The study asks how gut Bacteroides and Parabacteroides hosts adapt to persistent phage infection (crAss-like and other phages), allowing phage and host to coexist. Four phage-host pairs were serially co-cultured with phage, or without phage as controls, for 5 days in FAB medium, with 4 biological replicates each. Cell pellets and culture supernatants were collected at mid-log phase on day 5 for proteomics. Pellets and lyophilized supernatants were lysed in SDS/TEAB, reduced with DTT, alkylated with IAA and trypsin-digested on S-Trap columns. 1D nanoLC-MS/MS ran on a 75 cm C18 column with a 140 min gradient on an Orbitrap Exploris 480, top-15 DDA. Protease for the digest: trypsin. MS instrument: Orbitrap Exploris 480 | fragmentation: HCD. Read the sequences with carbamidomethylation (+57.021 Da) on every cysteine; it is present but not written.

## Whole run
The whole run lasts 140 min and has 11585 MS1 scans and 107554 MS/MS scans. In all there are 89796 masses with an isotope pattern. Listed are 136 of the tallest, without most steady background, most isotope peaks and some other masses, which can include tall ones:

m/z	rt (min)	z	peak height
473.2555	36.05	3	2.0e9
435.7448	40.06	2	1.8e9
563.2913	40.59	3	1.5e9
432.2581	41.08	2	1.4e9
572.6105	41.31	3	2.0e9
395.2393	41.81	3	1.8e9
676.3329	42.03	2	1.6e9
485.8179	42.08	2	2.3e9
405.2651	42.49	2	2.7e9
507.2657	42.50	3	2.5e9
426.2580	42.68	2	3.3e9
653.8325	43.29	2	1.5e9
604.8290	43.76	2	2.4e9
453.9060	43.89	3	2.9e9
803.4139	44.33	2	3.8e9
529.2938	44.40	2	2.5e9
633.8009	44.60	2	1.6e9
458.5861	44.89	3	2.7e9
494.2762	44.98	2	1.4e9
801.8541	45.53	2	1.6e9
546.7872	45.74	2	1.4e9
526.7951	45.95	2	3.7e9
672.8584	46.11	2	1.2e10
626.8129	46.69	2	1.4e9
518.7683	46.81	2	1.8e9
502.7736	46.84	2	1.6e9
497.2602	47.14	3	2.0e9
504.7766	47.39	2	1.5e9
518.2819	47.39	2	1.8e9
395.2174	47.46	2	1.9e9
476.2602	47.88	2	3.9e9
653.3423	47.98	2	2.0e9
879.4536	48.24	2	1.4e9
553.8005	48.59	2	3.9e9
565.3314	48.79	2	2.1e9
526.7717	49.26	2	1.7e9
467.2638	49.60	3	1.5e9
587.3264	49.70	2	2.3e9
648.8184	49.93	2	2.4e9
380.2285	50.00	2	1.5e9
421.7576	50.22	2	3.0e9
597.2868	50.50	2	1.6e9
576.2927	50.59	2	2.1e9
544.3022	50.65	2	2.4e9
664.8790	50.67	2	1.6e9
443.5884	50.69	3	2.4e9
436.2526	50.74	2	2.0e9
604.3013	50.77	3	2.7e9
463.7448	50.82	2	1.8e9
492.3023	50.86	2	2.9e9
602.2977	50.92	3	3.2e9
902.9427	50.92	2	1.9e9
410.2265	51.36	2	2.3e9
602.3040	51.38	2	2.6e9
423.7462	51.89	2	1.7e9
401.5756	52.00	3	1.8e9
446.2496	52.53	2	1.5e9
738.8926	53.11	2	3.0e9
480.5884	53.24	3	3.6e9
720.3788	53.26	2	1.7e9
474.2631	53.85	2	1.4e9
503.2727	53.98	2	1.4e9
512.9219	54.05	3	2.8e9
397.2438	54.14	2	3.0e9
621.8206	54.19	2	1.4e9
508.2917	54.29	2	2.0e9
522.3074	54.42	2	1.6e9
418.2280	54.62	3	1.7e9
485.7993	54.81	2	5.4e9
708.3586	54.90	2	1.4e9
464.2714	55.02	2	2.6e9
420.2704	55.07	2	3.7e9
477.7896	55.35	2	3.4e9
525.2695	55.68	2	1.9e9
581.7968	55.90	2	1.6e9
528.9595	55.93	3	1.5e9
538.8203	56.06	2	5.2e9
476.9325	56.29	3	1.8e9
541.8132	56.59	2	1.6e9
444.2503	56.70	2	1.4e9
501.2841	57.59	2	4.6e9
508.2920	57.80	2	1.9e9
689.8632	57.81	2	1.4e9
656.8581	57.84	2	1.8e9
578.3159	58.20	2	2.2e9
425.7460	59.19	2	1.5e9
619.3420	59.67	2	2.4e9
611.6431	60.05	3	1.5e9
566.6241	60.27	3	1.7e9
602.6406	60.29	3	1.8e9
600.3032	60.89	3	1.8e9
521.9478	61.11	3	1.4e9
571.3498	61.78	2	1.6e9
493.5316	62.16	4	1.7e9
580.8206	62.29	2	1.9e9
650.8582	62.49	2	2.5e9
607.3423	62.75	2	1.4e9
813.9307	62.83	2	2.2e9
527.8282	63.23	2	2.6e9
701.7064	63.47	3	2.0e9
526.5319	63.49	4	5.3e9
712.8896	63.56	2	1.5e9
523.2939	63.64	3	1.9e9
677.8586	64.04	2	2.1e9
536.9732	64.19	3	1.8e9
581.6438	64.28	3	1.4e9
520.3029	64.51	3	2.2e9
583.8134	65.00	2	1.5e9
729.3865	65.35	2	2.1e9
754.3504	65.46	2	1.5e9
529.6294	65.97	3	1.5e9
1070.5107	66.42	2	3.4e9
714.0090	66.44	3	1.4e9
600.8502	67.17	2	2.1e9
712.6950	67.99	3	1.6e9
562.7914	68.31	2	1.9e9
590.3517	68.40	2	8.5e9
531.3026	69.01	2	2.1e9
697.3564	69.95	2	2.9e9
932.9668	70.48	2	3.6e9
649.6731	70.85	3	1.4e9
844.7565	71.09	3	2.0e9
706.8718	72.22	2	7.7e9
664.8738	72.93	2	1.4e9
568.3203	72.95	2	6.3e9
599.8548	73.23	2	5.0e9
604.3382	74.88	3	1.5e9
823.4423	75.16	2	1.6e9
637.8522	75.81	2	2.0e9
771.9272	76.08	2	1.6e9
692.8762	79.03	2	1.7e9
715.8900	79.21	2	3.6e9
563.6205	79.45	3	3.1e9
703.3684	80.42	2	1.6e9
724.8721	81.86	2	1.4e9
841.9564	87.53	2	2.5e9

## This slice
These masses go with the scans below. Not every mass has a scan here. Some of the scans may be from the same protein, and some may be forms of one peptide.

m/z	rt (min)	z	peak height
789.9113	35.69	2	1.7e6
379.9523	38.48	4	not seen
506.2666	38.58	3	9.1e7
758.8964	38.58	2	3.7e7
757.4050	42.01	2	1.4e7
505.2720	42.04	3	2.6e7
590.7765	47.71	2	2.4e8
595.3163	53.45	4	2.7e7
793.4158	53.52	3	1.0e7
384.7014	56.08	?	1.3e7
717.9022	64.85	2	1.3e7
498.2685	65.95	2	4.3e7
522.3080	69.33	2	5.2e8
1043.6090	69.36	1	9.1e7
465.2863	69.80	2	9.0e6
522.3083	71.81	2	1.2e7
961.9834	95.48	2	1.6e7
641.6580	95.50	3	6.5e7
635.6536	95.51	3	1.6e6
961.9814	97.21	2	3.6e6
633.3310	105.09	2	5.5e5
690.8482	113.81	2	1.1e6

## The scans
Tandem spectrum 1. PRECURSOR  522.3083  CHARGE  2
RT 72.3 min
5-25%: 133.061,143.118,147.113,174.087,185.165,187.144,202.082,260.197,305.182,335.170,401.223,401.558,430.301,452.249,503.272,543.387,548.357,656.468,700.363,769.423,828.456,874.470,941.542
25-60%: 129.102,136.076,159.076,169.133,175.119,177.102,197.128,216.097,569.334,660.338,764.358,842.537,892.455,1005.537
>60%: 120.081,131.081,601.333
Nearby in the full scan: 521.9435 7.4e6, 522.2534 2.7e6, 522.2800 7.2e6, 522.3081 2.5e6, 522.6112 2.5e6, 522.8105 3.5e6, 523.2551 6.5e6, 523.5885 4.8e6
Proposed peptide: NSGEILGIIK, high, 90%
Peak labels:
147.113	y1
260.197	y2
430.301	y4
543.387	y5
656.468	y6
842.537	y8
202.082	b2
129.102	y1-H2O
174.087	a2
Probably mixed in: SAGFPVIKDLM[+15.9949]VDR, charge 3, m/z 521.94; its peaks: b2 159.076, y1 175.119, b3 216.097, y6 764.358, y7 892.455, y8 1005.537

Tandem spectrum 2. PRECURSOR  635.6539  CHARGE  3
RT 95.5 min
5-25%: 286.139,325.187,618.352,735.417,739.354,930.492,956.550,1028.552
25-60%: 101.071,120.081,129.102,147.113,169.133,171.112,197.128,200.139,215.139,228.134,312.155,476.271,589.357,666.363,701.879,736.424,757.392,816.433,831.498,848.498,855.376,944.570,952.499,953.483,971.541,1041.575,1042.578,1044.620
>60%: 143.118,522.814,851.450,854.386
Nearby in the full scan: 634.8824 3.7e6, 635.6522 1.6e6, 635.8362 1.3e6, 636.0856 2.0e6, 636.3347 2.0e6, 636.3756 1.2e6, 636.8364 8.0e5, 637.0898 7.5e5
Proposed peptide: EGEVKDVD[-18.0106]VTDFIESLK, very low, 30% or EGEVKD[-18.0106]VDVTDFIESLK, very low, 30% or EGE[-18.0106]VKDVDVTDFIESLK, very low, 15% or E[-18.0106]GEVKDVDVTDFIESLK, very low, 15%
Peak labels, taking the likeliest candidate:
147.113	y1
476.271	y4
589.357	y5
736.424	y6
851.450	y7
952.499	y8
854.386	b8
129.102	y1-H2O
286.139	int. GEV
120.081	F immonium

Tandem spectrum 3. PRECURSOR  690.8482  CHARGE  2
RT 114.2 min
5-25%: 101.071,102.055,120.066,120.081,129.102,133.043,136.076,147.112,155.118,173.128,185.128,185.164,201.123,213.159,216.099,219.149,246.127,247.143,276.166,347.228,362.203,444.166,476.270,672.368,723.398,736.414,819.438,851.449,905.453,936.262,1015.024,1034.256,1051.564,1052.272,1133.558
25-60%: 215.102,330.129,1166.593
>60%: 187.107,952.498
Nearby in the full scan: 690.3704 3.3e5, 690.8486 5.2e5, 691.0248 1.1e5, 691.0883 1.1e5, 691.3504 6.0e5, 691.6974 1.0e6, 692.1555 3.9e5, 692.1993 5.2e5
Proposed peptide: DVDVTDFIESLK, very high, 99%
Peak labels:
147.112	y1
347.228	y3
476.270	y4
851.449	y7
952.498	y8
1051.564	y9
1166.593	y10
215.102	b2
330.129	b3
129.102	y1-H2O
187.107	a2
173.128	int. VT-CO
201.123	int. VT
102.055	E immonium
120.081	F immonium

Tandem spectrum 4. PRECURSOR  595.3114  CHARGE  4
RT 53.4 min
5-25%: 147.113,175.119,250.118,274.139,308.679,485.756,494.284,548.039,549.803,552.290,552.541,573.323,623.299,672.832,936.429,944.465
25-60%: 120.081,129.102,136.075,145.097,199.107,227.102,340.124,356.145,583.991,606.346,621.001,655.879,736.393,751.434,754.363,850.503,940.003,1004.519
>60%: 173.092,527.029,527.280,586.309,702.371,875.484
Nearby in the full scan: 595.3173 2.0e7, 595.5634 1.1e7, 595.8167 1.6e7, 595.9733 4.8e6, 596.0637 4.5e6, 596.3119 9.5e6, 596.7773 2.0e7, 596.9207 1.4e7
Proposed peptide: TATPEEPDQVVIKGVREEGPAR, high, 90%
Peak labels:
175.119	y1
485.756	y9^2
549.803	y10^2
606.346	y11^2
655.879	y12^2
875.484	y16^2
583.991	y16^3
940.003	y17^2
1004.519	y18^2
702.371	y19^3
527.029	y19^4
552.290	y20^4
173.092	b2
274.139	b3
145.097	a2
199.107	int. TP
227.102	int. PE
356.145	int. PEE
527.280	y19^4 isotope
552.541	y20^4 isotope

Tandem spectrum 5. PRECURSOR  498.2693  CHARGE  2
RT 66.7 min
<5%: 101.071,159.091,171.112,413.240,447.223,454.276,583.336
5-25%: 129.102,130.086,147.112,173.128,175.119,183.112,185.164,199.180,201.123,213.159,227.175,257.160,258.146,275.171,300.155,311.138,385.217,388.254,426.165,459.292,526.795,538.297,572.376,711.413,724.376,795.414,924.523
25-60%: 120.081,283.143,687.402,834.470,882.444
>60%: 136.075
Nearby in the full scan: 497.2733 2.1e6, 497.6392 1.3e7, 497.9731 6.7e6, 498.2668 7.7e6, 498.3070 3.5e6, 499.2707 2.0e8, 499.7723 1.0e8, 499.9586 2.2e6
Proposed peptide: ISAWSIYR, very high, 99%
Peak labels:
175.119	y1
538.297	y4
724.376	y5
795.414	y6
882.444	y7
201.123	b2
183.112	b2-H2O
173.128	a2
136.075	Y immonium
159.091	W immonium

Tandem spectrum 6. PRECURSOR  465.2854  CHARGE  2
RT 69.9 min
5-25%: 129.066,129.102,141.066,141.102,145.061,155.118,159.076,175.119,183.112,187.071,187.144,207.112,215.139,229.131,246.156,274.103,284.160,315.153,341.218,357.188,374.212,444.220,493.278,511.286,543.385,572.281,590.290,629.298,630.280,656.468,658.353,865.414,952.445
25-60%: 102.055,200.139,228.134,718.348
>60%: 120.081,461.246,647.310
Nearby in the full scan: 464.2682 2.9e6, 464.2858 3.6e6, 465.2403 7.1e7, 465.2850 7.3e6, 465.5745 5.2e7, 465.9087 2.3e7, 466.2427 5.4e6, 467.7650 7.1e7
Proposed peptide: SGEILGIIK, low, 60%
Peak labels:
543.385	y5
656.468	y6
145.061	b2
274.103	b3
129.102	y1-H2O
102.055	E immonium

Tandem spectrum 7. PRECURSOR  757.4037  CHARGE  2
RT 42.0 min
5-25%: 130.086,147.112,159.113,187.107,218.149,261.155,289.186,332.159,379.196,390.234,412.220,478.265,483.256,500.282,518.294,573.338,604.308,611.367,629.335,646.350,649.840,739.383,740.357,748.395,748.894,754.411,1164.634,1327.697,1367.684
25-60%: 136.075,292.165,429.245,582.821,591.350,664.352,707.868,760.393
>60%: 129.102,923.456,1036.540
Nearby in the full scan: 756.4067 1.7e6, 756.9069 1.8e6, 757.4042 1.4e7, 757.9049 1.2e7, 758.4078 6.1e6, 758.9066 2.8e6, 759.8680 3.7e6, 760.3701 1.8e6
Proposed peptide: VSYKLYNQQTAAK, very high, 99%
Peak labels:
147.112	y1
218.149	y2
289.186	y3
390.234	y4
518.294	y5
646.350	y6
760.393	y7
923.456	y8
1036.540	y9
1164.634	y10
582.821	y10^2
1327.697	y11
664.352	y11^2
707.868	y12^2
187.107	b2
478.265	b4
591.350	b5
754.411	b6
1367.684	b12
129.102	y1-H2O
130.086	y1-NH3
500.282	y5-H2O
332.159	b3-H2O
573.338	b5-H2O
604.308	b10-H2O^2
159.113	a2
748.395	precursor-H2O^2
748.894	precursor-NH3^2
292.165	int. YK
379.196	int. SYK
136.075	Y immonium

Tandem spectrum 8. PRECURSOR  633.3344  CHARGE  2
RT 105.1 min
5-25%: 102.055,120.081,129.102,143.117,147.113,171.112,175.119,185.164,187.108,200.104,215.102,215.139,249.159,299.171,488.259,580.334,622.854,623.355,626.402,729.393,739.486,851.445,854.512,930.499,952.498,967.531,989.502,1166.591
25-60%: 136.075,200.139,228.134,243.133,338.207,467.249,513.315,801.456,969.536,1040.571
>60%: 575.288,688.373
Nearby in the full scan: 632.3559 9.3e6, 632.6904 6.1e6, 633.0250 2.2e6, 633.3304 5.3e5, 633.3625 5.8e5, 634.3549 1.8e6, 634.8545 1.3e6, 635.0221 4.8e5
Relative to scan 3, this peptide measures about 115.03 Da lighter. The peaks in common include scan 3's y1, y7, y8 and y10. Moved by the same mass: that scan's b3 to 215.102 (b2 here).
Proposed peptide: VDVTDFIESLK, very high, 99%
Peak labels:
147.113	y1
851.445	y7
952.498	y8
1166.591	y10
215.102	b2
129.102	y1-H2O
575.288	y10-NH3^2
187.108	a2
102.055	E immonium
120.081	F immonium

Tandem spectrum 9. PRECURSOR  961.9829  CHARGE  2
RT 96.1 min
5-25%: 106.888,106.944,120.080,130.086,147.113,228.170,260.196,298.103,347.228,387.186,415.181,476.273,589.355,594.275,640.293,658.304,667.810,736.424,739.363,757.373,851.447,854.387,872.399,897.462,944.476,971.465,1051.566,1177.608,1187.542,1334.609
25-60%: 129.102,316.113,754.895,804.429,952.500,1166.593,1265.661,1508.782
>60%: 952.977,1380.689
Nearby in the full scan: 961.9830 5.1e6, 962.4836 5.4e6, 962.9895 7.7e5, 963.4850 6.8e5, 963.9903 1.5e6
Relative to scan 3, the neutral mass is about 542.27 Da heavier. The peaks in common include that scan's y1, y3, y4, y7, y8, y9 and y10. Shifted by that mass: scan 3's b2 to 757.373 (b7 here), b3 to 872.399 (b8 here).
Proposed peptide: EGEVKDVDVTDFIESLK, very high, 99%
Peak labels:
147.113	y1
260.196	y2
347.228	y3
476.273	y4
589.355	y5
736.424	y6
851.447	y7
952.500	y8
1051.566	y9
1166.593	y10
1265.661	y11
1380.689	y12
1508.782	y13
754.895	y13^2
804.429	y14^2
897.462	y16^2
316.113	b3
415.181	b4
658.304	b6
757.373	b7
872.399	b8
971.465	b9
1187.542	b11
594.275	b11^2
1334.609	b12
667.810	b12^2
129.102	y1-H2O
130.086	y1-NH3
298.103	b3-H2O
640.293	b6-H2O
739.363	b7-H2O
854.387	b8-H2O
387.186	a4
952.977	precursor-H2O^2
228.170	int. VK
120.080	F immonium

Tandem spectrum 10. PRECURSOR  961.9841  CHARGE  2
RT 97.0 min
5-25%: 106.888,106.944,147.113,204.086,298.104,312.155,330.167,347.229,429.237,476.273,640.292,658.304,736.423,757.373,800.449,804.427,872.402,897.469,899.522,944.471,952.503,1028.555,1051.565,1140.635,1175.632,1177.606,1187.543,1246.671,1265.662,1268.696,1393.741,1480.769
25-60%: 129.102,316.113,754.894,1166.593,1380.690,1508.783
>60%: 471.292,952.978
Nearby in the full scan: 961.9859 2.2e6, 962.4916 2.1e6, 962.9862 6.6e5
Same precursor as scan 9. Recurring here: scan 9's y9, y10, y11, y12, y13, y13^2, y14^2 and y16^2.
Proposed peptide: EGEVKDVDVTDFIESLK, very high, 99%
Peak labels:
147.113	y1
347.229	y3
476.273	y4
736.423	y6
952.503	y8
1051.565	y9
1166.593	y10
1265.662	y11
1380.690	y12
1508.783	y13
754.894	y13^2
804.427	y14^2
897.469	y16^2
316.113	b3
658.304	b6
757.373	b7
872.402	b8
1187.543	b11
129.102	y1-H2O
298.104	b3-H2O
640.292	b6-H2O
952.978	precursor-H2O^2
Probably mixed in: ESLVLLQNNQSLLPLNK, charge 2, m/z 962.04; its peaks: b3 330.167, b4 429.237, y4 471.292, y10 1140.635, y11 1268.696

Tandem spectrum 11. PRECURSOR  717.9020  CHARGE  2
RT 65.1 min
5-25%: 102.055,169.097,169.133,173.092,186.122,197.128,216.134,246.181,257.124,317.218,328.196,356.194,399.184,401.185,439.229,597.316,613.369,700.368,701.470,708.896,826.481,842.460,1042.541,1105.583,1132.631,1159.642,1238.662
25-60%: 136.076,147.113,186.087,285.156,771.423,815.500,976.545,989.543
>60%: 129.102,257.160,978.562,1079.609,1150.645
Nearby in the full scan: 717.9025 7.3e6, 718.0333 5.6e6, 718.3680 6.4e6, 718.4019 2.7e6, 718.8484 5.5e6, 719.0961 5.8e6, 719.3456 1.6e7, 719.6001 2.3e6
Proposed peptide: AGGVATYNATLVAVK, very high, 99%
Peak labels:
147.113	y1
246.181	y2
317.218	y3
815.500	y8
978.562	y9
1079.609	y10
1150.645	y11
186.087	b3
285.156	b4
356.194	b5
129.102	y1-H2O
1132.631	y11-H2O
439.229	b6-H2O
257.160	a4
328.196	a5
708.896	precursor-H2O^2
136.076	Y immonium
Probably mixed in: ATEAAAPAETPVAEAPVVEEAK, charge 3, m/z 717.70; its peaks: b2 173.092, y7 771.423, y8 842.460, y10 1042.541, y12 1238.662

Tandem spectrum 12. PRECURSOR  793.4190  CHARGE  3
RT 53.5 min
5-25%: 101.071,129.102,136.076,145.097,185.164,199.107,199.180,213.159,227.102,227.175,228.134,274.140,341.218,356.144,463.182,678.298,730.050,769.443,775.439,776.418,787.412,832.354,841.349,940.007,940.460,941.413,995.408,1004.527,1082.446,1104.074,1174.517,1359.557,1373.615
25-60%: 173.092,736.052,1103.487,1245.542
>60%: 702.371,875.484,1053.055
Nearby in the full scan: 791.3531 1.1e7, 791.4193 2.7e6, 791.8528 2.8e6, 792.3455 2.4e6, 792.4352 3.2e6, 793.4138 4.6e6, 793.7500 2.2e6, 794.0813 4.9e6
The same neutral mass as scan 4, at another charge and at about the same time. Shared peaks include scan 4's b2, b3, y16^2, y17^2, y18^2 and y19^3.
Proposed peptide: TATPEEPDQVVIKGVREEGPAR, high, 90%
Peak labels:
769.443	y14^2
875.484	y16^2
940.007	y17^2
1004.527	y18^2
1053.055	y19^2
702.371	y19^3
736.052	y20^3
173.092	b2
274.140	b3
841.349	b8
145.097	a2
787.412	precursor-H2O^3
356.144	int. PEE
101.071	Q immonium

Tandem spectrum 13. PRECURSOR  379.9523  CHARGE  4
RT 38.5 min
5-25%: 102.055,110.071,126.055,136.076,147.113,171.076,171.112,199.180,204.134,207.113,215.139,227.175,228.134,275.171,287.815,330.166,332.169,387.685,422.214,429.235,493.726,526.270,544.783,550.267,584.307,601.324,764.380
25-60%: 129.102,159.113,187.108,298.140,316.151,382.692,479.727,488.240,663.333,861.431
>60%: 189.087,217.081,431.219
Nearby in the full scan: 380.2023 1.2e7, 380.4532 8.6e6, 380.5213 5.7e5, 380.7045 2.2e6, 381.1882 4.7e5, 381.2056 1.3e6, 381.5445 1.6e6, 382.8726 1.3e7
Proposed peptide: VSELLNPTHNHAGK, very high, 99%
Peak labels:
147.113	y1
204.134	y2
275.171	y3
526.270	y5
663.333	y6
332.169	y6^2
764.380	y7
382.692	y7^2
861.431	y8
431.219	y8^2
287.815	y8^3
488.240	y9^2
544.783	y10^2
601.324	y11^2
187.108	b2
316.151	b3
429.235	b4
129.102	y1-H2O
422.214	y8-H2O^2
479.727	y9-NH3^2
298.140	b3-H2O
159.113	a2
189.087	int. SE-CO
199.180	int. LL-CO
217.081	int. SE
227.175	int. LL
228.134	int. LN
330.166	int. SEL
102.055	E immonium
110.071	H immonium

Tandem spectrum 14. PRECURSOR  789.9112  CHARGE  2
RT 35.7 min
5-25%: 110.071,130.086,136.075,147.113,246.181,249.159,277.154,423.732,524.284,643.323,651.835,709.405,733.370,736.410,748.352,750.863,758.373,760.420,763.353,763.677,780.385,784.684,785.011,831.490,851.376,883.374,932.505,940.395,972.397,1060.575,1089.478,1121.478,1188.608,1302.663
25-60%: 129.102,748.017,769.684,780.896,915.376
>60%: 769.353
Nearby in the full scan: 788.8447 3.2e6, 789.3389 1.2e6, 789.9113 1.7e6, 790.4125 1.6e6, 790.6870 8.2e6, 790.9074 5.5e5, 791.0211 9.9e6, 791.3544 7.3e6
Proposed peptide: LYNQQTAAKEGEVK, very high, 99%
Peak labels:
147.113	y1
246.181	y2
760.420	y7
932.505	y9
1188.608	y11
1302.663	y12
651.835	y12^2
733.370	y13^2
277.154	b2
748.352	b6
129.102	y1-H2O
130.086	y1-NH3
643.323	y12-NH3^2
249.159	a2
780.896	precursor-H2O^2
136.075	Y immonium

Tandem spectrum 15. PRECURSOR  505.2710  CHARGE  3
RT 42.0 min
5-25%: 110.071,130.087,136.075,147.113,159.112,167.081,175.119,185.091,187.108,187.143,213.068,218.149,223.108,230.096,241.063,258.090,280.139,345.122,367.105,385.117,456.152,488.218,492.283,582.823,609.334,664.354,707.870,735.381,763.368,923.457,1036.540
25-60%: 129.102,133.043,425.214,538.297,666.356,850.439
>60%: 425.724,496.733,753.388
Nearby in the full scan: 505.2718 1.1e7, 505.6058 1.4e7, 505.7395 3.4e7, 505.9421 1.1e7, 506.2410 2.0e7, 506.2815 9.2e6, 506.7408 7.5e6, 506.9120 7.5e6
Same neutral mass as scan 7, at another charge and at about the same time. Recurring here: scan 7's b2, y1, y2, y8, y9, y10^2, y11^2 and y12^2.
Proposed peptide: VSYKLYNQQTAAK, very high, 99%
Peak labels:
147.113	y1
218.149	y2
923.457	y8
1036.540	y9
582.823	y10^2
664.354	y11^2
707.870	y12^2
187.108	b2
129.102	y1-H2O
130.087	y1-NH3
850.439	b7-H2O
425.724	b7-H2O^2
159.112	a2
492.283	int. SYKL
136.075	Y immonium
Probably mixed in: CPSGALSYR, charge 2, m/z 505.74; its peaks: y1 175.119, b2 258.090, b3 345.122, y3 425.214, y4 538.297, y5 609.334, y6 666.356, y7 753.388

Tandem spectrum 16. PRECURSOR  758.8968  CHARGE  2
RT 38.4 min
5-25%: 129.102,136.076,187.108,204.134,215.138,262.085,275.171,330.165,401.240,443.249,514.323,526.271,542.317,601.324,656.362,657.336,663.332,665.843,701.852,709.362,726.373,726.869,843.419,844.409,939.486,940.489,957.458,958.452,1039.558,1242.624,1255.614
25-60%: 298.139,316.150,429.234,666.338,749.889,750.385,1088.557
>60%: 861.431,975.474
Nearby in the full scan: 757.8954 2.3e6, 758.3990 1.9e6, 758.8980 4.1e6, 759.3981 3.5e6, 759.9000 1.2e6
The same neutral mass as scan 13, in a different charge state and at about the same time. Shared peaks include scan 13's b3, b4, y2, y3, y5, y6, y8 and y11^2.
Proposed peptide: VSELLNPTHNHAGK, very high, 99%
Peak labels:
204.134	y2
275.171	y3
526.271	y5
663.332	y6
861.431	y8
975.474	y9
1088.557	y10
601.324	y11^2
665.843	y12^2
709.362	y13^2
187.108	b2
316.150	b3
429.234	b4
542.317	b5
656.362	b6
1242.624	b11
657.336	b12^2
129.102	y1-H2O
843.419	y8-H2O
844.409	y8-NH3
957.458	y9-H2O
958.452	y9-NH3
298.139	b3-H2O
401.240	a4
514.323	a5
749.889	precursor-H2O^2
750.385	precursor-NH3^2
330.165	int. SEL
443.249	int. SELL

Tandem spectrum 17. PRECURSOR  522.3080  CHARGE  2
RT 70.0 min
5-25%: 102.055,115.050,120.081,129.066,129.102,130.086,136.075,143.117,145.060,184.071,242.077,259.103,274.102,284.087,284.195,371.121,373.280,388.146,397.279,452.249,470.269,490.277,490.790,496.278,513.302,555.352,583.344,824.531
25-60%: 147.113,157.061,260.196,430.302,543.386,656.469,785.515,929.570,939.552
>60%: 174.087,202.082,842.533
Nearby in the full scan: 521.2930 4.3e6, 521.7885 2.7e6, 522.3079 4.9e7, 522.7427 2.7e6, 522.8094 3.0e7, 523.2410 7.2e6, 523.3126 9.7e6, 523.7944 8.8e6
Same precursor as scan 1, but 2 min earlier. Recurring here: scan 1's b2, y1, y2, y4, y5, y6 and y8.
Proposed peptide: NSGEILGIIK, very high, 99%
Peak labels:
147.113	y1
260.196	y2
373.280	y3
430.302	y4
543.386	y5
656.469	y6
785.515	y7
842.533	y8
929.570	y9
202.082	b2
259.103	b3
388.146	b4
129.102	y1-H2O
130.086	y1-NH3
824.531	y8-H2O
184.071	b2-H2O
242.077	b3-NH3
371.121	b4-NH3
174.087	a2
513.302	precursor-H2O^2
145.060	int. SG
274.102	int. SGE
284.195	int. ILG
397.279	int. ILGI
102.055	E immonium

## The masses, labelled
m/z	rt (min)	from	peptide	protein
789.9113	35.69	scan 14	LYNQQTAAKEGEVK	DUF3869 domain-containing protein (A0A3E4KQL4)
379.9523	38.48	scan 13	VSELLNPTHNHAGK	DUF3869 domain-containing protein (A0A3E4KQL4)
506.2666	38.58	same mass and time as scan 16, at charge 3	VSELLNPTHNHAGK	DUF3869 domain-containing protein (A0A3E4KQL4)
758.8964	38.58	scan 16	VSELLNPTHNHAGK	DUF3869 domain-containing protein (A0A3E4KQL4)
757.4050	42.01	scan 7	VSYKLYNQQTAAK	DUF3869 domain-containing protein (A0A3E4KQL4)
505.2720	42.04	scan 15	VSYKLYNQQTAAK	DUF3869 domain-containing protein (A0A3E4KQL4)
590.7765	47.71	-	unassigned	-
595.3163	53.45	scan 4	TATPEEPDQVVIKGVREEGPAR	DUF3869 domain-containing protein (A0A3E4KQL4)
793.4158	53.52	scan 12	TATPEEPDQVVIKGVREEGPAR	DUF3869 domain-containing protein (A0A3E4KQL4)
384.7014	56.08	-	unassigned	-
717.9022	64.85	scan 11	AGGVATYNATLVAVK	DUF3869 domain-containing protein (A0A3E4KQL4)
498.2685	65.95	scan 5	ISAWSIYR	DUF3869 domain-containing protein (A0A3E4KQL4)
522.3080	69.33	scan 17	NSGEILGIIK	DUF3869 domain-containing protein (A0A3E4KQL4)
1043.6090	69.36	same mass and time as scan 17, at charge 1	NSGEILGIIK	DUF3869 domain-containing protein (A0A3E4KQL4)
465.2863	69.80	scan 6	SGEILGIIK (uncertain)	DUF3869 domain-containing protein (A0A3E4KQL4), if the peptide is right
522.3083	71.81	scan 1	NSGEILGIIK	DUF3869 domain-containing protein (A0A3E4KQL4)
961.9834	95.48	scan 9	EGEVKDVDVTDFIESLK	DUF3869 domain-containing protein (A0A3E4KQL4)
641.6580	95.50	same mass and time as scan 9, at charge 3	EGEVKDVDVTDFIESLK	DUF3869 domain-containing protein (A0A3E4KQL4)
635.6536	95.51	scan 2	EGEVKDVD[-18.0106]VTDFIESLK (site uncertain)	DUF3869 domain-containing protein (A0A3E4KQL4)
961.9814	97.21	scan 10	EGEVKDVDVTDFIESLK	DUF3869 domain-containing protein (A0A3E4KQL4)
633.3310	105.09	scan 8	VDVTDFIESLK	DUF3869 domain-containing protein (A0A3E4KQL4)
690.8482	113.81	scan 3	DVDVTDFIESLK	DUF3869 domain-containing protein (A0A3E4KQL4)

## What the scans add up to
- Scans 1, 2, 3, 4, 5, 7, 8, 9, 10, 11, 12, 13, 14, 15, 16 and 17: 10 peptides of DUF3869 domain-containing protein (DWX27_06545, A0A3E4KQL4, Bacteroides intestinalis). These scans cover residues 118-168, 183-212, 225-232 and 250-259 of its 302 residues. Scan 6 may belong here too.